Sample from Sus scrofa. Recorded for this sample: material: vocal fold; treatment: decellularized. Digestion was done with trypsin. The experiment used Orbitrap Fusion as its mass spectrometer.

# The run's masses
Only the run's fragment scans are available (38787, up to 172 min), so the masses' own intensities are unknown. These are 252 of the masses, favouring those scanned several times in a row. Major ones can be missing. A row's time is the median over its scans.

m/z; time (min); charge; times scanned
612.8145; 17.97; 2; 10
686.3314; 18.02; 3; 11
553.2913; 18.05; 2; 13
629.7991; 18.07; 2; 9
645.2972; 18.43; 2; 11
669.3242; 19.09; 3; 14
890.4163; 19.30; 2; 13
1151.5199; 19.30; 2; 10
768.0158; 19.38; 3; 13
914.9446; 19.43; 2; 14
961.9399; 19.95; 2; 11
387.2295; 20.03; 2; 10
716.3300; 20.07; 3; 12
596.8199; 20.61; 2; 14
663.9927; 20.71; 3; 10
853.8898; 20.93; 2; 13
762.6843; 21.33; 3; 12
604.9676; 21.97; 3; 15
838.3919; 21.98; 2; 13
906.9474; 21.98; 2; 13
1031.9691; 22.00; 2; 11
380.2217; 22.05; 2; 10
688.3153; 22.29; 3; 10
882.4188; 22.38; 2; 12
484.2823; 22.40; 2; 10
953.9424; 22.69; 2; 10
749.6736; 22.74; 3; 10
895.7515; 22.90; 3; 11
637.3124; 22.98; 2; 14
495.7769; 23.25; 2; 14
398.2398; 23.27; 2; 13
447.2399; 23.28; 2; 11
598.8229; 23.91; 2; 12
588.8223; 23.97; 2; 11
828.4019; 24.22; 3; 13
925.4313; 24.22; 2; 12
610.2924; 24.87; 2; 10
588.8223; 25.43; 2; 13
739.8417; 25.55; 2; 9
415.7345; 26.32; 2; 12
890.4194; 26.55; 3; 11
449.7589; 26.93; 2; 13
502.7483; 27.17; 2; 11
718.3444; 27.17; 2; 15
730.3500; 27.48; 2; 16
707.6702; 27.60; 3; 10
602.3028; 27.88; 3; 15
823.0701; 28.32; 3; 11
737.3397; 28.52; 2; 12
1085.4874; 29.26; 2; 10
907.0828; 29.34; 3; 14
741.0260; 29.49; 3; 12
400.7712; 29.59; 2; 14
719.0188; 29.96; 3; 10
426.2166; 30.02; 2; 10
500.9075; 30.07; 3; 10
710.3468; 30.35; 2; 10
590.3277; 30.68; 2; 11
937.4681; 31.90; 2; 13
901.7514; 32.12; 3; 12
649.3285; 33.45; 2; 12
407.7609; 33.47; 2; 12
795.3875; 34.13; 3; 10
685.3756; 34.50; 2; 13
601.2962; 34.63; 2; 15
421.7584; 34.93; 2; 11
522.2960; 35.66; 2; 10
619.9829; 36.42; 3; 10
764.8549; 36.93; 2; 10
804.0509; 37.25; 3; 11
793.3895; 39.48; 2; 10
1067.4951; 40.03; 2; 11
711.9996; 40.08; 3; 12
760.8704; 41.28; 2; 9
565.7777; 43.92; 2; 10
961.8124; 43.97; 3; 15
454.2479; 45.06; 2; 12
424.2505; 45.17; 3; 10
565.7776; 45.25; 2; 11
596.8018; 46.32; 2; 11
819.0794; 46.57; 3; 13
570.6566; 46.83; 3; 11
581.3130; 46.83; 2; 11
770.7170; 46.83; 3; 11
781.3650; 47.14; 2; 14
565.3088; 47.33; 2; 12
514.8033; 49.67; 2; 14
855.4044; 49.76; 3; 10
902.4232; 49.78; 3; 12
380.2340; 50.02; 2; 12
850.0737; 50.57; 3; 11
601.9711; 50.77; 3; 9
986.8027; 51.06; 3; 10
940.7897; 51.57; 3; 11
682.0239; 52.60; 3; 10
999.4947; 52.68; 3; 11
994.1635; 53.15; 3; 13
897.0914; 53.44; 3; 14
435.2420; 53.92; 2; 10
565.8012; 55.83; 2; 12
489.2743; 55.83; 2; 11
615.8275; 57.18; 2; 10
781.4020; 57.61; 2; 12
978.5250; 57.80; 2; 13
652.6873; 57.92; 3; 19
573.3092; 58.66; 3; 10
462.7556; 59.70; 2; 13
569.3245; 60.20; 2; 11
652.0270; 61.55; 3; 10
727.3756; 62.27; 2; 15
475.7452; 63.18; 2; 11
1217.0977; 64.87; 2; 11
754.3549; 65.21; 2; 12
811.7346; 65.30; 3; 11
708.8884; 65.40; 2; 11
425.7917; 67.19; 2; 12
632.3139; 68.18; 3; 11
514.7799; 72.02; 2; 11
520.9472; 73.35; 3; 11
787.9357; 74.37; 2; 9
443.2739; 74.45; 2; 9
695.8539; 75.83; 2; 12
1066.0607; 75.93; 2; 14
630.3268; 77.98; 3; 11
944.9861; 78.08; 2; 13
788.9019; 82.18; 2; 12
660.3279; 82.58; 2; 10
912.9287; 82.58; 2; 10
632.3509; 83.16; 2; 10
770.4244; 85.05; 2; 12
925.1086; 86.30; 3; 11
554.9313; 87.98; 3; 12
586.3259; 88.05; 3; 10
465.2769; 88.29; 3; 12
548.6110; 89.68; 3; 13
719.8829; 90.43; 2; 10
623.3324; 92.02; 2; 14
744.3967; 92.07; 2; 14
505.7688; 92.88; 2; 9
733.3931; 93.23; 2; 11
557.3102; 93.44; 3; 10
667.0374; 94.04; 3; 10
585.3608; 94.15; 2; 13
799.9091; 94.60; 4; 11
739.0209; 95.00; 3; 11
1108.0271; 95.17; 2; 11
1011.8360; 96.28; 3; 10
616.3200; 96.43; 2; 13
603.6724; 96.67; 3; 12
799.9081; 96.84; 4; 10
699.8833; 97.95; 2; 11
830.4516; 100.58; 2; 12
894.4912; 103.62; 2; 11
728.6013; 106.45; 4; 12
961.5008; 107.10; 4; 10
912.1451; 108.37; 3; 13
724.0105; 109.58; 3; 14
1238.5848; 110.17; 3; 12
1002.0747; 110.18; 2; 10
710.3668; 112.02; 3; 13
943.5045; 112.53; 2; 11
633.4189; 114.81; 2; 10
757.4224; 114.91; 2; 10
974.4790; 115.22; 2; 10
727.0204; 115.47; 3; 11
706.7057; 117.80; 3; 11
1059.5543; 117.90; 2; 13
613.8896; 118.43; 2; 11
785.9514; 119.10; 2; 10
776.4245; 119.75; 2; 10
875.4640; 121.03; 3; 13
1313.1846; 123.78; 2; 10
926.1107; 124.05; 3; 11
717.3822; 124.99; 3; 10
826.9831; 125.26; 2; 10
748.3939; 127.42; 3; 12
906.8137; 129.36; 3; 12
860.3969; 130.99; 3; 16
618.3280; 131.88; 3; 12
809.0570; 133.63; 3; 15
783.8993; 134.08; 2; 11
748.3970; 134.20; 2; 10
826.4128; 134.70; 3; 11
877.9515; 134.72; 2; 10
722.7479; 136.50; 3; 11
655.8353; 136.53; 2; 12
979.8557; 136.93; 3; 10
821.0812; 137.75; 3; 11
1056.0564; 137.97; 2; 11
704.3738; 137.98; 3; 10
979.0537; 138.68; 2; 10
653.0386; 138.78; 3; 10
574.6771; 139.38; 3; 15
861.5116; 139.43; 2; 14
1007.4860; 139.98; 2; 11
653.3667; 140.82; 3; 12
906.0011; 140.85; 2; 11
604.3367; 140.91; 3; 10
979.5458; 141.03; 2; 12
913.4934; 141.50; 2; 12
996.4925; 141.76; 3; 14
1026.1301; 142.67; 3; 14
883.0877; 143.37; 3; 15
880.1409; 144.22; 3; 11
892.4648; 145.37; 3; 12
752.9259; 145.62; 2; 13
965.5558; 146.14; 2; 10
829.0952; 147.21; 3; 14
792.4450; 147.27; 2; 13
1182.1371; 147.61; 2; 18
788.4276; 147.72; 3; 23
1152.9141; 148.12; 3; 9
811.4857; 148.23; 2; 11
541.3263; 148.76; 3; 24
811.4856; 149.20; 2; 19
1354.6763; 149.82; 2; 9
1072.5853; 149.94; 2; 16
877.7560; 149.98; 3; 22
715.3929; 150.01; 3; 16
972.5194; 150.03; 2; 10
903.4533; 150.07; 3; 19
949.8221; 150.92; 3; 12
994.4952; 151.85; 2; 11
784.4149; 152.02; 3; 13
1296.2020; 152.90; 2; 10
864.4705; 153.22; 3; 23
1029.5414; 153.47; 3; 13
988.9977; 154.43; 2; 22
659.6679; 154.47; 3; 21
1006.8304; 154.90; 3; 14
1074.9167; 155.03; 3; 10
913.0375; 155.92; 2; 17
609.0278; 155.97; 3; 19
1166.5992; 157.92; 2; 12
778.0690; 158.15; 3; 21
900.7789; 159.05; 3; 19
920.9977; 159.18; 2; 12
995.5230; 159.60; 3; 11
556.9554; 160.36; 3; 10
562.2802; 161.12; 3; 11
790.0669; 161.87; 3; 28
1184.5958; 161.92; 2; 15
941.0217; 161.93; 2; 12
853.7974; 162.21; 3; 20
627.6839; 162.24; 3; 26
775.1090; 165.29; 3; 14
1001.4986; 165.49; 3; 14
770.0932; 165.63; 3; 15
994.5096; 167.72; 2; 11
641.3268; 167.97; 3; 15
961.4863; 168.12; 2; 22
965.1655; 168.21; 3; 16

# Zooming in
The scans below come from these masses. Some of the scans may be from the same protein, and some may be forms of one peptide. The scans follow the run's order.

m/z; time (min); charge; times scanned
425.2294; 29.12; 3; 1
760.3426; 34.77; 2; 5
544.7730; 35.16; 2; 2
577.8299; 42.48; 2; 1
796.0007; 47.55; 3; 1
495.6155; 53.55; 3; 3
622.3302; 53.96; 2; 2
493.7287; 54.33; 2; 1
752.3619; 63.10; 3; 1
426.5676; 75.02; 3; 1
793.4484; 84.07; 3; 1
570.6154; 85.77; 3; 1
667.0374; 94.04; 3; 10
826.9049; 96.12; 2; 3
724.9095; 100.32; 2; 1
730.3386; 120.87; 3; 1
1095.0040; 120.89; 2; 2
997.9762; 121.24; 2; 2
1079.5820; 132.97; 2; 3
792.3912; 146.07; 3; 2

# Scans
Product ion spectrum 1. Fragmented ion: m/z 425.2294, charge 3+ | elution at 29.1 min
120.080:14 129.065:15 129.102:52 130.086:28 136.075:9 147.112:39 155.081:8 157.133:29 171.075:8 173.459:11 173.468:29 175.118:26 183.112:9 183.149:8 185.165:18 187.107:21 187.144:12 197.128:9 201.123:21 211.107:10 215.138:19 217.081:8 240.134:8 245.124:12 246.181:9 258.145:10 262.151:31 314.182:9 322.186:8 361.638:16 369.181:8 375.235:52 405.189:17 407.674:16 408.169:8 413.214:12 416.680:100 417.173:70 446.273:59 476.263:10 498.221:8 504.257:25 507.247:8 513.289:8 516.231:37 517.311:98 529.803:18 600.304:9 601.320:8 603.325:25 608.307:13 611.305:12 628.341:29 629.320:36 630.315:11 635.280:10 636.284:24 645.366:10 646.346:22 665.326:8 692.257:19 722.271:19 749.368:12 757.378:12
Fragment annotation:
- y1 +R, 175.118
- y2 +S, 262.151
- y3 +L, 375.235
- y4 +A, 446.273
- y5 +A, 517.311
- y6 +Q, 645.366
- b2 +KE, 258.145
- b4 +EE, 516.231
- b5 +L, 629.320
- b6 +Q, 757.378
- y2-NH3, 245.124
- y6-NH3, 628.341
- y6-H2O++, 314.182
- b2-H2O, 240.134
- b3-H2O, 369.181
- b4-H2O, 498.221
- b5-H2O, 611.305
- a5, 601.320
Match: KEEELQAALSR
How sure: very high, 99%
Alternative assignments: none in contention
Protein: Myosin-11 (A0A8D1AHE1)

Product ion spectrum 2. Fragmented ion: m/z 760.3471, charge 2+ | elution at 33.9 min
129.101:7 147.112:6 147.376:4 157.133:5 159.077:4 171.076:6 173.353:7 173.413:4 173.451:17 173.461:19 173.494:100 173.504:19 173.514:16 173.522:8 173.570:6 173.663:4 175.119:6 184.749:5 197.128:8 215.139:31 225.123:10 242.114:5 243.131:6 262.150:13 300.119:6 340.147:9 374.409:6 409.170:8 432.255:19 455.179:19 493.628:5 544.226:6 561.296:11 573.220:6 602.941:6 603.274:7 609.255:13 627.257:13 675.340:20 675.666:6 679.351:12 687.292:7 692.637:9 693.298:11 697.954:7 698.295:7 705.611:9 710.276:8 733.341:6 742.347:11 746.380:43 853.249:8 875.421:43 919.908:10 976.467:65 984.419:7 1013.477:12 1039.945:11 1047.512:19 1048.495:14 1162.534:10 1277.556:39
Fragment annotation:
- y1 +R, 175.119
- y2 +S, 262.150
- y4 +GL, 432.255
- y5 +E, 561.296
- y6 +N, 675.340
- y7 +A, 746.380
- y8 +E, 875.421
- y9 +T, 976.467
- y10 +A, 1047.512
- y11 +D, 1162.534
- y12 +D, 1277.556
- b2 +EL, 243.131
- b5 +DDA, 544.226
- b2-H2O, 225.123
- b3-H2O, 340.147
- b4-H2O, 455.179
- b6-H2O, 627.257
- a2, 215.139
Match: ELDDATEANEGLSR
How sure: very high, 99%
Alternative assignments: none in contention
Protein: a variant or close relative of Myosin-11 (A0A8D1AHE1)

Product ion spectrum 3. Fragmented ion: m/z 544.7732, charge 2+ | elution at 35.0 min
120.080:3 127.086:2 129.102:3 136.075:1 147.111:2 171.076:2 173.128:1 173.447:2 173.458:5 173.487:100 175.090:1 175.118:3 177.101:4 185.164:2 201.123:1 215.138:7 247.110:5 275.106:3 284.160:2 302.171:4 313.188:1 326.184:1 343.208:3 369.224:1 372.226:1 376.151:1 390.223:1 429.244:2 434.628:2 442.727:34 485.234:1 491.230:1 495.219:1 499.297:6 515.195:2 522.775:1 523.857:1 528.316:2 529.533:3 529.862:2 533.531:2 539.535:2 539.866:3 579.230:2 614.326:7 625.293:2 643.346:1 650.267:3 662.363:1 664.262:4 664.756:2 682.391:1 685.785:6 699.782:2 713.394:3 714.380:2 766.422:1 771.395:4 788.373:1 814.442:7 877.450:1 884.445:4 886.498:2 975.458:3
Fragment annotation:
- y1 +R, 175.118
- y3 +PA, 343.208
- y5 +GV, 499.297
- y6 +D, 614.326
- y7 +V, 713.394
- y8 +T, 814.442
- y9 +C[Carboxymethyl], 975.458
- b2 +IC[Carboxymethyl], 275.106
- b3 +T, 376.151
- y3-NH3, 326.184
- a2, 247.110
Match: IC[Carboxymethyl]TVDGVPAR
How sure: high, 90%
Alternative assignments: none in contention
Protein: RAS related (RRAS, A0A8D0Q972)

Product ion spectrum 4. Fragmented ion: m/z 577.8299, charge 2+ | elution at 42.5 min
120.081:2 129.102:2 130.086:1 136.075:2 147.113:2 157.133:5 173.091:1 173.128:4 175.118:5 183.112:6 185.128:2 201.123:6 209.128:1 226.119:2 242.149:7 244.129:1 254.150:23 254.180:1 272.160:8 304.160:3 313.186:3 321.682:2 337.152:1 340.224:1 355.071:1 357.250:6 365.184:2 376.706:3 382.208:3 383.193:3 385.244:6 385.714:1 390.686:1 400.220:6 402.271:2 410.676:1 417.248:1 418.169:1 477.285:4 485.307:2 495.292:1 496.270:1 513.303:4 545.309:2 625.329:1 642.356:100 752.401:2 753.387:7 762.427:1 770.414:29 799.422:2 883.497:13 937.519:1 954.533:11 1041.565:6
Fragment annotation:
- y1 +R, 175.118
- y2 +E, 304.160
- y3 +I, 417.248
- y4 +Q, 545.309
- y5 +P, 642.356
- y5++, 321.682
- y6 +Q, 770.414
- y6++, 385.714
- y7 +L, 883.497
- y8 +A, 954.533
- y9 +S, 1041.565
- b2 +LS, 201.123
- b3 +A, 272.160
- b4 +L, 385.244
- b5 +Q, 513.303
- y3-NH3, 400.220
- y5-NH3, 625.329
- y6-H2O, 752.401
- y6-NH3, 753.387
- y6-H2O++, 376.706
- y8-NH3, 937.519
- b2-H2O, 183.112
- b3-H2O, 254.150
- b5-H2O, 495.292
- b5-NH3, 496.270
- a2, 173.128
- a4, 357.250
- a5, 485.307
- int(AL-CO), 157.133
- int(AL), 185.128
- int(QP), 226.119
- int(LQ), 242.149
- int(ALQ), 313.186
Match: LSALQPQIER
How sure: very high, 99%
Alternative assignments: none in contention
Protein: Dystrophin (DMD, Q5GN48)

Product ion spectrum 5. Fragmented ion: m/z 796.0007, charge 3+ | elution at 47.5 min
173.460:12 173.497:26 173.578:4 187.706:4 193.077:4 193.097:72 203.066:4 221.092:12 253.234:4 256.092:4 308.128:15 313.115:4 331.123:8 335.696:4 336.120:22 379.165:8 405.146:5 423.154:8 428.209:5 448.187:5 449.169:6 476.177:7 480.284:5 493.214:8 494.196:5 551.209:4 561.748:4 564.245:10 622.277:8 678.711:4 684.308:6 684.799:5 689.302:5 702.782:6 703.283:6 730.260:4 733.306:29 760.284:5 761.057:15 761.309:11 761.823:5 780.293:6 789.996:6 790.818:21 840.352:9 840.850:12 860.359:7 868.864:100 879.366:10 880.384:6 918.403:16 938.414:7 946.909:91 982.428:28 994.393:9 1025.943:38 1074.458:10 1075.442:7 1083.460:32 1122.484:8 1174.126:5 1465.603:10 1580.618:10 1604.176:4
Fragment annotation:
- y2 +C[Carboxymethyl]K, 308.128
- y3 +A, 379.165
- y4 +N, 493.214
- y5 +A, 564.245
- y7 +WE, 879.366
- y8 +D, 994.393
- y9 +K, 1122.484
- y9++, 561.748
- y13, 1465.603
- y13++, 733.306
- y14 +D, 1580.618
- y14++, 790.818
- y15++ +V, 840.352
- y16++ +G, 868.864
- y17++ +V, 918.403
- y18++ +G, 946.909
- y19++ +A, 982.428
- y20++ +S, 1025.943
- y21++ +D, 1083.460
- b2 +GY, 221.092
- b3 +D, 336.120
- b4 +S, 423.154
- b6 +AG, 551.209
- y16-NH3++, 860.359
- y21-H2O++, 1074.458
- b4-H2O, 405.146
- b5-H2O, 476.177
- a2, 193.097
- precursor-H2O+++, 789.996
- int(DS), 203.066
- int(DSAG), 331.123
- y15++ 13C, 840.850
Match: GYDSAGVGVDGGNDKDWEANAC[Carboxymethyl]K
How sure: very high, 99%
Alternative assignments: none in contention
Protein: Glutamine--fructose-6-phosphate aminotransferase [isomerizing] 1 (GFPT1, A0A8D0SAU1)

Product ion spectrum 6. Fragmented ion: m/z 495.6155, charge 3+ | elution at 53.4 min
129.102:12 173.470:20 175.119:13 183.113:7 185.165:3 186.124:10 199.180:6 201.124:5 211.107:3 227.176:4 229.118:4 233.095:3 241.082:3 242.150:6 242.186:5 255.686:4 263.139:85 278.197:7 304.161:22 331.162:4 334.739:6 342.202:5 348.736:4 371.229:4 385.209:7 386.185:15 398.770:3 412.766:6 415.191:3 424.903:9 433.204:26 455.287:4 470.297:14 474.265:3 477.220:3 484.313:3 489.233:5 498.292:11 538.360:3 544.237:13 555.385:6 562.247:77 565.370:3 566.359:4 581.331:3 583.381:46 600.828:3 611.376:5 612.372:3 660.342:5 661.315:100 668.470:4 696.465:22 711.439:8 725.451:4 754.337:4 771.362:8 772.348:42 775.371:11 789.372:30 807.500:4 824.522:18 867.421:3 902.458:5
Fragment annotation:
- y1 +R, 175.119
- y2 +E, 304.161
- y3 +E, 433.204
- y4 +E, 562.247
- y5 +V, 661.315
- y5++, 331.162
- y6 +Q, 789.372
- y7 +L, 902.458
- b2 +LK, 242.186
- b3 +E, 371.229
- b4 +V, 470.297
- b5 +L, 583.381
- b6 +L, 696.465
- b6++, 348.736
- b7 +Q, 824.522
- b7++, 412.766
- y3-H2O, 415.191
- y4-H2O, 544.237
- y6-H2O, 771.362
- y6-NH3, 772.348
- y6-H2O++, 386.185
- b5-H2O, 565.370
- b5-NH3, 566.359
- b7-NH3, 807.500
- a5, 555.385
- a6, 668.470
- int(LL-CO), 199.180
- int(EV-CO), 201.124
- int(EV-H2O), 211.107
- int(LL), 227.176
- int(EV), 229.118
- int(LQ), 242.150
- int(EVL), 342.202
- int(EVLL), 455.287
Match: LKEVLLQVEEER
How sure: very high, 99%
Alternative assignments: none in contention
Protein: Myosin-11 (A0A8D1AHE1)

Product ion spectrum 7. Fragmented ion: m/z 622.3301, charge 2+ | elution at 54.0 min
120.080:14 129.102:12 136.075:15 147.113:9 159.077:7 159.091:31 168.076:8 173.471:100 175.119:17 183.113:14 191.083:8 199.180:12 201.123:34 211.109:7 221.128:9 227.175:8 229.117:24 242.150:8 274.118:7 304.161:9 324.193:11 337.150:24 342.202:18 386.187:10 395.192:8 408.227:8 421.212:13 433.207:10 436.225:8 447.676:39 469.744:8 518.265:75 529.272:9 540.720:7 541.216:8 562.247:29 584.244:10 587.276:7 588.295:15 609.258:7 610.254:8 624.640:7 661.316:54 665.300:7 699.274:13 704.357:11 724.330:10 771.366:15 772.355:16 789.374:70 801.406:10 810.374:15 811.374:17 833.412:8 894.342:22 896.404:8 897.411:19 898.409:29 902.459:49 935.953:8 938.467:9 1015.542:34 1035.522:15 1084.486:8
Against scan 6, the neutral mass is about 241.18 Da lighter. Recurring here: that scan's y1, y2, y3, y4, y5, y6 and y7. Shifted by that mass: scan 6's b4 to 229.117 (b2 here), b5 to 342.202 (b3 here).
Fragment annotation:
- y1 +R, 175.119
- y2 +E, 304.161
- y3 +E, 433.207
- y4 +E, 562.247
- y5 +V, 661.316
- y6 +Q, 789.374
- y6++, 395.192
- y7 +L, 902.459
- y8 +L, 1015.542
- b2 +EV, 229.117
- b3 +L, 342.202
- y6-H2O, 771.366
- y6-H2O++, 386.187
- b2-H2O, 211.109
- b3-H2O, 324.193
- a2, 201.123
Match: EVLLQVEEER
How sure: very high, 99%
Alternative assignments: none in contention
Protein: Myosin-11 (A0A8D1AHE1)

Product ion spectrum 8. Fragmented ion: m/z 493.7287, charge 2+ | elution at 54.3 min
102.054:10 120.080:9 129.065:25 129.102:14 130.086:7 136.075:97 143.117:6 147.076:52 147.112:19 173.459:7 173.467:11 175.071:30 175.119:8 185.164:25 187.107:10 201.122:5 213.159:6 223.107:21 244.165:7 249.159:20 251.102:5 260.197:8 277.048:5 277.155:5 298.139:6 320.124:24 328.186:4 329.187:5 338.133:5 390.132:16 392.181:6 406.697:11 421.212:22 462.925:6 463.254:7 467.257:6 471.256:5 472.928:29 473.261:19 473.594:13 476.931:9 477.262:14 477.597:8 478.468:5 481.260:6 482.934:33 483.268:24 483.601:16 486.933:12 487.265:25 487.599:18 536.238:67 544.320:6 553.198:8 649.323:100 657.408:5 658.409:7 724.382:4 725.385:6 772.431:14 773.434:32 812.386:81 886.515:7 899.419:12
Fragment annotation:
- y1 +K, 147.112
- y2 +I, 260.197
- y3 +C[Carboxymethyl], 421.212
- y4 +D, 536.238
- y5 +L, 649.323
- y6 +Y, 812.386
- y6++, 406.697
- y7 +S, 899.419
- b2 +SS, 175.071
- b3 +Y, 338.133
- y1-H2O, 129.102
- y1-NH3, 130.086
- b3-H2O, 320.124
- a2, 147.076
- int(SY-CO), 223.107
- int(YL-CO), 249.159
- int(SY), 251.102
- int(DC[Carboxymethyl]), 277.048
- int(YL), 277.155
- int(LDC[Carboxymethyl]), 390.132
- int(YLD), 392.181
- int(YLDC[Carboxymethyl]), 553.198
- immonium Y, 136.075
Match: SSYLDC[Carboxymethyl]IK
How sure: very high, 99%
Alternative assignments: none in contention
Protein: Serotransferrin (TF, P09571)

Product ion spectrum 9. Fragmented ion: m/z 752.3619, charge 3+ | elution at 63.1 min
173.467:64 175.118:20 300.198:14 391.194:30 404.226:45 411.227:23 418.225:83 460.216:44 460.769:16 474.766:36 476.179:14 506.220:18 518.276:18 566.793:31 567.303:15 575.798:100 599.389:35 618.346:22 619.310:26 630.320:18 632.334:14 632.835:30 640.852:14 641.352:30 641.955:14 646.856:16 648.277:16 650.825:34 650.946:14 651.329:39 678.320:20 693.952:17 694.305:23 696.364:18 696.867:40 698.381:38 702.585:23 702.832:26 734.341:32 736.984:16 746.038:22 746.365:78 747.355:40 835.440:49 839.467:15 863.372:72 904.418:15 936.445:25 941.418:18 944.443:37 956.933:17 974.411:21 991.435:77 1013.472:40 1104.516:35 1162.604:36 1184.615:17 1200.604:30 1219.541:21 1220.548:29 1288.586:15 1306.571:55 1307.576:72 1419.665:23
Fragment annotation:
- y1 +R, 175.118
- y3 +SE, 391.194
- y4 +D, 506.220
- y5 +L, 619.310
- y6 +D, 734.341
- y7 +E, 863.372
- y8 +Q, 991.435
- y9 +L, 1104.516
- y10 +D, 1219.541
- y11 +S, 1306.571
- y12 +I, 1419.665
- b5, 641.352
- b6 +G, 698.381
- b7 +H, 835.440
- b7++, 418.225
- b8++ +I, 474.766
- b9++ +S, 518.276
- b10++ +D, 575.798
- b11++ +L, 632.334
- b12++ +Q, 696.364
- y8-NH3, 974.411
- b10-H2O++, 566.793
- precursor-H2O+++, 746.038
- precursor-NH3+++, 746.365
- b11++ 13C, 632.835
- b12++ 13C, 696.867
- y10 13C, 1220.548
- y11 13C, 1307.576
Match: IRELEGHISDLQEDLDSER selected as M+1
How sure: high, 90%
Alternative assignments: none in contention
Protein: Myosin-11 (A0A8D1AHE1)

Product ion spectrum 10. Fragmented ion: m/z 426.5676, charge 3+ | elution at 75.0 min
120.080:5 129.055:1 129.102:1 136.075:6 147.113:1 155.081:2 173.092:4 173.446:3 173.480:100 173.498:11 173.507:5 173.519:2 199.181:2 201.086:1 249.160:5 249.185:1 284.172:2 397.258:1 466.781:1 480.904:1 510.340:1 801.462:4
Fragment annotation:
- y1 +K, 147.113
- y2 +H, 284.172
- y3 +L, 397.258
- y4 +L, 510.340
- y7 +GSF, 801.462
- b2 +AE, 201.086
- y1-H2O, 129.102
- a2, 173.092
- immonium F, 120.080
- immonium Y, 136.075
Match: AEYLGSFLLHK
How sure: very high, 99%
Alternative assignments: none in contention
Protein: Long-chain-fatty-acid--CoA ligase (ACSL5, A0A8D1ET86)

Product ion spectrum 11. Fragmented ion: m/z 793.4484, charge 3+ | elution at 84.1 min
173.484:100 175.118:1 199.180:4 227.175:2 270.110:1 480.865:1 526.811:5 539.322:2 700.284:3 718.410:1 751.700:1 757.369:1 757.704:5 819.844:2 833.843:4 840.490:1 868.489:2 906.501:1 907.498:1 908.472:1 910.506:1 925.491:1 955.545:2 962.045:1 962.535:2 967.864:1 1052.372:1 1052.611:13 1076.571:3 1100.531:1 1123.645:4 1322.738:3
Fragment annotation:
- y9, 955.545
- y10 +P, 1052.611
- y10++, 526.811
- y11 +A, 1123.645
- y13 +AQ, 1322.738
- y14++ +I, 718.410
- y17++ +NSV, 868.489
- y21++, 1076.571
- b2 +LL, 227.175
- y8-H2O, 840.490
- b9-H2O, 925.491
- a2, 199.180
Match: LLTESVNSVIAQAPPAAQEALKK
How sure: high, 90%
Alternative assignments: none in contention
Protein: Dystrophin (DMD, Q5GN48)

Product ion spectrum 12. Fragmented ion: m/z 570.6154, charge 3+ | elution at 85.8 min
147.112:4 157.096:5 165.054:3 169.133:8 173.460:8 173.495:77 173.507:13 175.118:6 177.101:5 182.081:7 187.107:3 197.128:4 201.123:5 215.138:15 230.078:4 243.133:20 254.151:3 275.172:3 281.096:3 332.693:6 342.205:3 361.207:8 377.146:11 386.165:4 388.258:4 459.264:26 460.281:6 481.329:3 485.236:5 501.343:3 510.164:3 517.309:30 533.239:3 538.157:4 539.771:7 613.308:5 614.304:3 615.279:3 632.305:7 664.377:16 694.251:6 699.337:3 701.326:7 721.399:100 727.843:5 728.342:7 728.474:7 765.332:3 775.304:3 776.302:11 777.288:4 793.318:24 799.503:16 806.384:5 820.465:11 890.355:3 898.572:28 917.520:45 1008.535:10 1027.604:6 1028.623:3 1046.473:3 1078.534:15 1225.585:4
Fragment annotation:
- y1 +R, 175.118
- y3 +VK[Carboxymethyl], 460.281
- y4 +G, 517.309
- y5 +F, 664.377
- y5++, 332.693
- y6 +G, 721.399
- y6++, 361.207
- y7 +V, 820.465
- y8 +P, 917.520
- y8++, 459.264
- y9 +C[Carboxymethyl], 1078.534
- y9++, 539.771
- y10 +F, 1225.585
- y10++, 613.308
- y12++ +ND, 727.843
- b2 +VG, 157.096
- b5 +VND, 485.236
- b6 +F, 632.305
- b7 +C[Carboxymethyl], 793.318
- b10 +PVG, 1046.473
- b6-NH3, 615.279
- b7-H2O, 775.304
- b7-NH3, 776.302
- int(PV-CO), 169.133
- int(PV), 197.128
- int(ND), 230.078
- int(PVG), 254.151
- int(NDF), 377.146
- int(GVND), 386.165
- int(NDFC[Carboxymethyl]), 538.157
- y12++ 13C, 728.342
Match: VGVNDFC[Carboxymethyl]PVGFGVK[Carboxymethyl]R
How sure: moderate, 70%
Alternative assignments: none in contention
Protein: Biglycan (A0A480XDR9), if the peptide is right

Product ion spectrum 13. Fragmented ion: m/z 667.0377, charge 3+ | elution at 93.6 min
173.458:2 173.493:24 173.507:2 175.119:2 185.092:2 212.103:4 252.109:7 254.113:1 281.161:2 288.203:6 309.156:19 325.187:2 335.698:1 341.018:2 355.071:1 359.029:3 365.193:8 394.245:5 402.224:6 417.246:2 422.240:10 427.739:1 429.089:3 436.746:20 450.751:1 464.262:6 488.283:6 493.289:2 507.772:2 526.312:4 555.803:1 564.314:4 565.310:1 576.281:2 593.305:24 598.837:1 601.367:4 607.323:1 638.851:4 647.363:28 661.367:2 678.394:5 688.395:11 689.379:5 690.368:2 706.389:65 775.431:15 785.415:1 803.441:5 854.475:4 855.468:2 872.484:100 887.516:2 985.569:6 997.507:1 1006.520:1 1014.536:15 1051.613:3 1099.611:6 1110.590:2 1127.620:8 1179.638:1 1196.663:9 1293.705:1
Fragment annotation:
- y1 +R, 175.119
- y2 +L, 288.203
- y3 +E, 417.246
- y4 +A, 488.283
- y5 +L, 601.367
- y6 +S, 688.395
- y7 +S, 775.431
- y8 +P, 872.484
- y8++, 436.746
- y9 +L, 985.569
- y9++, 493.289
- y10 +N, 1099.611
- y11 +P, 1196.663
- y11++, 598.837
- y12 +P, 1293.705
- y12++, 647.363
- b2 +NH, 252.109
- b3 +L, 365.193
- b4 +V, 464.262
- b5 +E, 593.305
- b6 +I, 706.389
- b7 +P, 803.441
- b7++, 402.224
- b8++ +P, 450.751
- b9 +N, 1014.536
- b9++, 507.772
- b10 +L, 1127.620
- b10++, 564.314
- y6-H2O++, 335.698
- y8-H2O, 854.475
- y8-H2O++, 427.739
- y11-NH3, 1179.638
- y12-NH3++, 638.851
- b5-NH3, 576.281
- b9-NH3, 997.507
- b10-NH3, 1110.590
- b10-NH3++, 555.803
- a5, 565.310
- a6, 678.394
- precursor-NH3+++, 661.367
- int(PS), 185.092
- int(PN), 212.103
- int(PPN), 309.156
- int(PNL), 325.187
- int(IPPN), 422.240
Match: NHLVEIPPNLPSSLAELR
How sure: very high, 99%
Alternative assignments: none in contention
Protein: Biglycan (A0A480XDR9)

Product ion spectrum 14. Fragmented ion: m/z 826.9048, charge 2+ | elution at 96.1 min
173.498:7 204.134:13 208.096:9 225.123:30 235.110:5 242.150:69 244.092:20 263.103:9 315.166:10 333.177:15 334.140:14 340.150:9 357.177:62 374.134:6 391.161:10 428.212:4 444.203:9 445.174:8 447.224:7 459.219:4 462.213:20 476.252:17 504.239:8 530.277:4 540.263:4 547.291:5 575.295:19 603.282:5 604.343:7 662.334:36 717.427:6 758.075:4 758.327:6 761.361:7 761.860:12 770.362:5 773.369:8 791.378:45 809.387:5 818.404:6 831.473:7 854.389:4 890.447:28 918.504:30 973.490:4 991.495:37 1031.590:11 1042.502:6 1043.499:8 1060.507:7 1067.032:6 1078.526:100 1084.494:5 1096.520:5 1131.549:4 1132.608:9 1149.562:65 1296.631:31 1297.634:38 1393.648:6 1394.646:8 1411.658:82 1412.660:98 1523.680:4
Fragment annotation:
- y2 +GK, 204.134
- y3 +E, 333.177
- y6 +SLE, 662.334
- y7 +E, 791.378
- y8 +V, 890.447
- y9 +T, 991.495
- y11 +AS, 1149.562
- y12 +F, 1296.631
- y13 +D, 1411.658
- y14++ +Q, 770.362
- b2 +LQ, 242.150
- b3 +D, 357.177
- y3-H2O, 315.166
- y7-H2O, 773.369
- y9-H2O, 973.490
- y11-H2O, 1131.549
- y13-H2O, 1393.648
- y14-H2O++, 761.361
- b2-NH3, 225.123
- b3-NH3, 340.150
- int(DF-CO), 235.110
- int(QD), 244.092
- int(DF), 263.103
- int(DFA), 334.140
- int(QDF), 391.161
- y14-H2O++ 13C, 761.860
- y12 13C, 1297.634
- y13-H2O 13C, 1394.646
- y13 13C, 1412.660
Match: LQDFASTVESLEEGK
How sure: very high, 99%
Alternative assignments: none in contention
Protein: Myosin-11 (A0A8D1AHE1)

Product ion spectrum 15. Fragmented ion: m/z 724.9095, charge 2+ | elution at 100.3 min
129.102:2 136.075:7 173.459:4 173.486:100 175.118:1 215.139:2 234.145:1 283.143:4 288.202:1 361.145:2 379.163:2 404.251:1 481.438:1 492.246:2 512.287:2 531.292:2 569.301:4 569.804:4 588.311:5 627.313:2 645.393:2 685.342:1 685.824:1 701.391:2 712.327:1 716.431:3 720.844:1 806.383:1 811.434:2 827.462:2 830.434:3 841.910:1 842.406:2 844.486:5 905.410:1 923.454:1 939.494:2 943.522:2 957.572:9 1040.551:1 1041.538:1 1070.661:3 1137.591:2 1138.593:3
Fragment annotation:
- y2 +SK, 234.145
- y4 +GL, 404.251
- y6 +LQ, 645.393
- y7 +A, 716.431
- y8 +Q, 844.486
- y9 +L, 957.572
- y10 +I, 1070.661
- b3 +YSQ, 379.163
- b4 +I, 492.246
- y1-H2O, 129.102
- y8-NH3, 827.462
- immonium Y, 136.075
Match: YSQILQALQGLSK
How sure: very high, 99%
Alternative assignments: none in contention
Protein: L-type lectin-like domain-containing protein (A0A8D1KU14)

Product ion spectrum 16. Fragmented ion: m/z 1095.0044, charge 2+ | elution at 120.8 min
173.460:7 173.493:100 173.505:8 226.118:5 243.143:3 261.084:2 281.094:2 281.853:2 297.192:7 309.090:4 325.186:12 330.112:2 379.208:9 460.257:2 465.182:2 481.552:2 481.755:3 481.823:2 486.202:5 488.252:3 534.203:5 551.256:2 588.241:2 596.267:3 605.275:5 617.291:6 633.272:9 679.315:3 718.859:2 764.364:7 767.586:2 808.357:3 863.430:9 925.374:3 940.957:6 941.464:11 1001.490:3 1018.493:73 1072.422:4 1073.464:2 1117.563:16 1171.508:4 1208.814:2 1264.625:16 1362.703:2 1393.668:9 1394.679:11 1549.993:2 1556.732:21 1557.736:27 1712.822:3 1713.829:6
Fragment annotation:
- y3 +GFR, 379.208
- y5 +GD, 551.256
- y6 +Q, 679.315
- y7 +E, 808.357
- y9 +PL, 1018.493
- y10 +V, 1117.563
- y11 +F, 1264.625
- y12 +E, 1393.668
- y13 +Y, 1556.732
- y15 +GV, 1712.822
- y17++ +PA, 940.957
- b2 +FC[Carboxymethyl], 309.090
- b5 +PAG, 534.203
- b6 +V, 633.272
- b8 +YE, 925.374
- b10 +FV, 1171.508
- a2, 281.094
- a6, 605.275
- int(PAG), 226.118
- int(PAGV), 325.186
- int(C[Carboxymethyl]PA), 330.112
- int(PAGVY), 488.252
- int(PAGVYE), 617.291
- y17++ 13C, 941.464
- y12 13C, 1394.679
- y13 13C, 1557.736
Match: FC[Carboxymethyl]PAGVYEFVPLEQGDGFR
How sure: very high, 99%
Alternative assignments: none in contention
Protein: Electron transfer flavoprotein-ubiquinone oxidoreductase, mitochondrial (ETFDH, P55931)

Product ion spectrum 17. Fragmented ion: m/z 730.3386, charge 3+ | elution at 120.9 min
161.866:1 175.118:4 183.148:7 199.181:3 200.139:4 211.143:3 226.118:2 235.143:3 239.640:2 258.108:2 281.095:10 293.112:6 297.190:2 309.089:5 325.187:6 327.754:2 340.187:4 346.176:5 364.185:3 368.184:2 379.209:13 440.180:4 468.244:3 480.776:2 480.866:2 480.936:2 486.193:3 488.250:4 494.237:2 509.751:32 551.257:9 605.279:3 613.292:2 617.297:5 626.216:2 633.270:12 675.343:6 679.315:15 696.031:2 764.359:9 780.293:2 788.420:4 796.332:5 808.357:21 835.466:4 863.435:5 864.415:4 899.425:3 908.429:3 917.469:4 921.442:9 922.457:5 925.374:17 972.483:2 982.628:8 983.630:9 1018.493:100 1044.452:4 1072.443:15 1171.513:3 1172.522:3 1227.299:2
The same neutral mass as scan 16, at another charge and at about the same time. Shared peaks include that scan's b6, b8, b10, y3, y5, y6, y7 and y9.
Fragment annotation:
- y1 +R, 175.118
- y3 +GF, 379.209
- y4 +D, 494.237
- y5 +G, 551.257
- y6 +Q, 679.315
- y7 +E, 808.357
- y8 +L, 921.442
- y9 +P, 1018.493
- y9++, 509.751
- b2 +FC[Carboxymethyl], 309.089
- b6, 633.270
- b7 +Y, 796.332
- b8 +E, 925.374
- b9 +F, 1072.443
- b10 +V, 1171.513
- a2, 281.095
- a6, 605.279
- a9, 1044.452
- int(PL-CO), 183.148
- int(PL), 211.143
- int(PAG), 226.118
- int(EQ), 258.108
- int(YE), 293.112
- int(PAGV), 325.187
- int(PLE), 340.187
- int(YEF), 440.180
- int(PLEQ), 468.244
- int(PAGVY), 488.250
- b10 13C, 1172.522
Match: FC[Carboxymethyl]PAGVYEFVPLEQGDGFR
How sure: very high, 99%
Alternative assignments: none in contention
Protein: Electron transfer flavoprotein-ubiquinone oxidoreductase, mitochondrial (ETFDH, P55931)

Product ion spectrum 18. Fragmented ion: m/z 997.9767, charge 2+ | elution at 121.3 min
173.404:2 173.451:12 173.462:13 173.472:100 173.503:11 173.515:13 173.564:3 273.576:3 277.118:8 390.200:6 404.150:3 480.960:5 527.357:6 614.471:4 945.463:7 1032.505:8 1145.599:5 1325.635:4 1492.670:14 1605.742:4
Fragment annotation:
- y5, 527.357
- y9, 945.463
- y10 +S, 1032.505
- y11 +L, 1145.599
- y14 +GC[Carboxymethyl]E, 1492.670
- y15 +L, 1605.742
- b2 +FE, 277.118
- b3 +L, 390.200
- int(C[Carboxymethyl]EL), 404.150
Match: FELLGC[Carboxymethyl]ELSGC[Carboxymethyl]AEPLGLK
How sure: high, 90%
Alternative assignments: none in contention
Protein: Lactadherin (MFGE8, P79385)

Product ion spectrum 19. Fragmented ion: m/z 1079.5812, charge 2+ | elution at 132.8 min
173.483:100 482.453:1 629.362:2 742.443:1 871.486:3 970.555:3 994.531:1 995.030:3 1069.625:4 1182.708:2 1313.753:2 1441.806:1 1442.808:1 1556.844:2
Fragment annotation:
- y6, 629.362
- y7 +L, 742.443
- y8 +E, 871.486
- y9 +V, 970.555
- y10 +V, 1069.625
- y11 +I, 1182.708
- y12 +M, 1313.753
- y13 +Q, 1441.806
- y14 +N[Deamidated], 1556.844
- y18++, 994.531
- y13 13C, 1442.808
Match: AVFNGLN[Deamidated]QMIVVELGTNPLK
How sure: low, 55%
Alternative assignments: AVFN[Deamidated]GLNQMIVVELGTNPLK (low, 40%)
Protein: Decorin (DCN, Q9XSD9)

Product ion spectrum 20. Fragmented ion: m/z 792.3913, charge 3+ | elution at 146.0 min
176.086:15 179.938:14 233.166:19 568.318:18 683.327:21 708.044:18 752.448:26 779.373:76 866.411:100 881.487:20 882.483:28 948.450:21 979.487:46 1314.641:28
Fragment annotation:
- y6, 779.373
- y7 +S, 866.411
- y8 +I, 979.487
- y11 +TSF, 1314.641
- b9, 948.450
- a2, 233.166
Match: LFADAGLVC[Carboxymethyl]ITSFISPYTQDR
How sure: high, 90%
Alternative assignments: none in contention
Protein: Bifunctional 3'-phosphoadenosine 5'-phosphosulfate synthase 1 (PAPSS1, A0A8D1BT18)

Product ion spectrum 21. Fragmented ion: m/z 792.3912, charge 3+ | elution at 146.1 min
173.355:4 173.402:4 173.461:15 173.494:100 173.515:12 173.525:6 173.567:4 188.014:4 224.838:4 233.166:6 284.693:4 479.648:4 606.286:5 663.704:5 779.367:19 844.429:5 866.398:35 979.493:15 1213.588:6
Same precursor as scan 20 and at about the same time. Recurring here: scan 20's y6, y7 and y8.
Fragment annotation:
- y6, 779.367
- y7 +S, 866.398
- y8 +I, 979.493
- y10 +SF, 1213.588
- a2, 233.166
Match: LFADAGLVC[Carboxymethyl]ITSFISPYTQDR
How sure: low, 60%
Alternative assignments: none in contention
Protein: Bifunctional 3'-phosphoadenosine 5'-phosphosulfate synthase 1 (PAPSS1, A0A8D1BT18), if the peptide is right

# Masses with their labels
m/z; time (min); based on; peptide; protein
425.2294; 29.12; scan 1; KEEELQAALSR; Myosin-11 (A0A8D1AHE1)
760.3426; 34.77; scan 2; ELDDATEANEGLSR; a variant or close relative of Myosin-11 (A0A8D1AHE1)
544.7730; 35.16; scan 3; IC[Carboxymethyl]TVDGVPAR; RRAS
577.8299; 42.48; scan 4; LSALQPQIER; DMD
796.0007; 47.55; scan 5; GYDSAGVGVDGGNDKDWEANAC[Carboxymethyl]K; GFPT1
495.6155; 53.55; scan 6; LKEVLLQVEEER; Myosin-11 (A0A8D1AHE1)
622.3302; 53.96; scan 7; EVLLQVEEER; Myosin-11 (A0A8D1AHE1)
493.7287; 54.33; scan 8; SSYLDC[Carboxymethyl]IK; TF
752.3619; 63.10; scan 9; IRELEGHISDLQEDLDSER selected as M+1; Myosin-11 (A0A8D1AHE1)
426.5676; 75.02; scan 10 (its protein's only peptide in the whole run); AEYLGSFLLHK; ACSL5 (rests on one peptide)
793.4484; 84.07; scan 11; LLTESVNSVIAQAPPAAQEALKK; DMD
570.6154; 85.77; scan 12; VGVNDFC[Carboxymethyl]PVGFGVK[Carboxymethyl]R (uncertain); Biglycan (A0A480XDR9), if the peptide is right
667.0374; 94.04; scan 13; NHLVEIPPNLPSSLAELR; Biglycan (A0A480XDR9)
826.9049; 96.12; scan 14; LQDFASTVESLEEGK; Myosin-11 (A0A8D1AHE1)
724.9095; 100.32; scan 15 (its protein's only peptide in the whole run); YSQILQALQGLSK; L-type lectin-like domain-containing protein (A0A8D1KU14) (rests on one peptide)
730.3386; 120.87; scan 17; FC[Carboxymethyl]PAGVYEFVPLEQGDGFR; ETFDH
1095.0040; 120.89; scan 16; FC[Carboxymethyl]PAGVYEFVPLEQGDGFR; ETFDH
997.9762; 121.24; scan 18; FELLGC[Carboxymethyl]ELSGC[Carboxymethyl]AEPLGLK; MFGE8
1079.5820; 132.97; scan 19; AVFNGLN[Deamidated]QMIVVELGTNPLK (site uncertain); DCN
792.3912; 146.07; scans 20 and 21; LFADAGLVC[Carboxymethyl]ITSFISPYTQDR; PAPSS1

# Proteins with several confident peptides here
- Scans 1, 2, 6, 7, 9 and 14: 6 peptides of Myosin-11 (A0A8D1AHE1) or of its close relatives.
- Scans 4 and 11: 2 peptides of Dystrophin (DMD, Q5GN48). These scans cover residues 876-885 and 1212-1234 of its 3674 residues.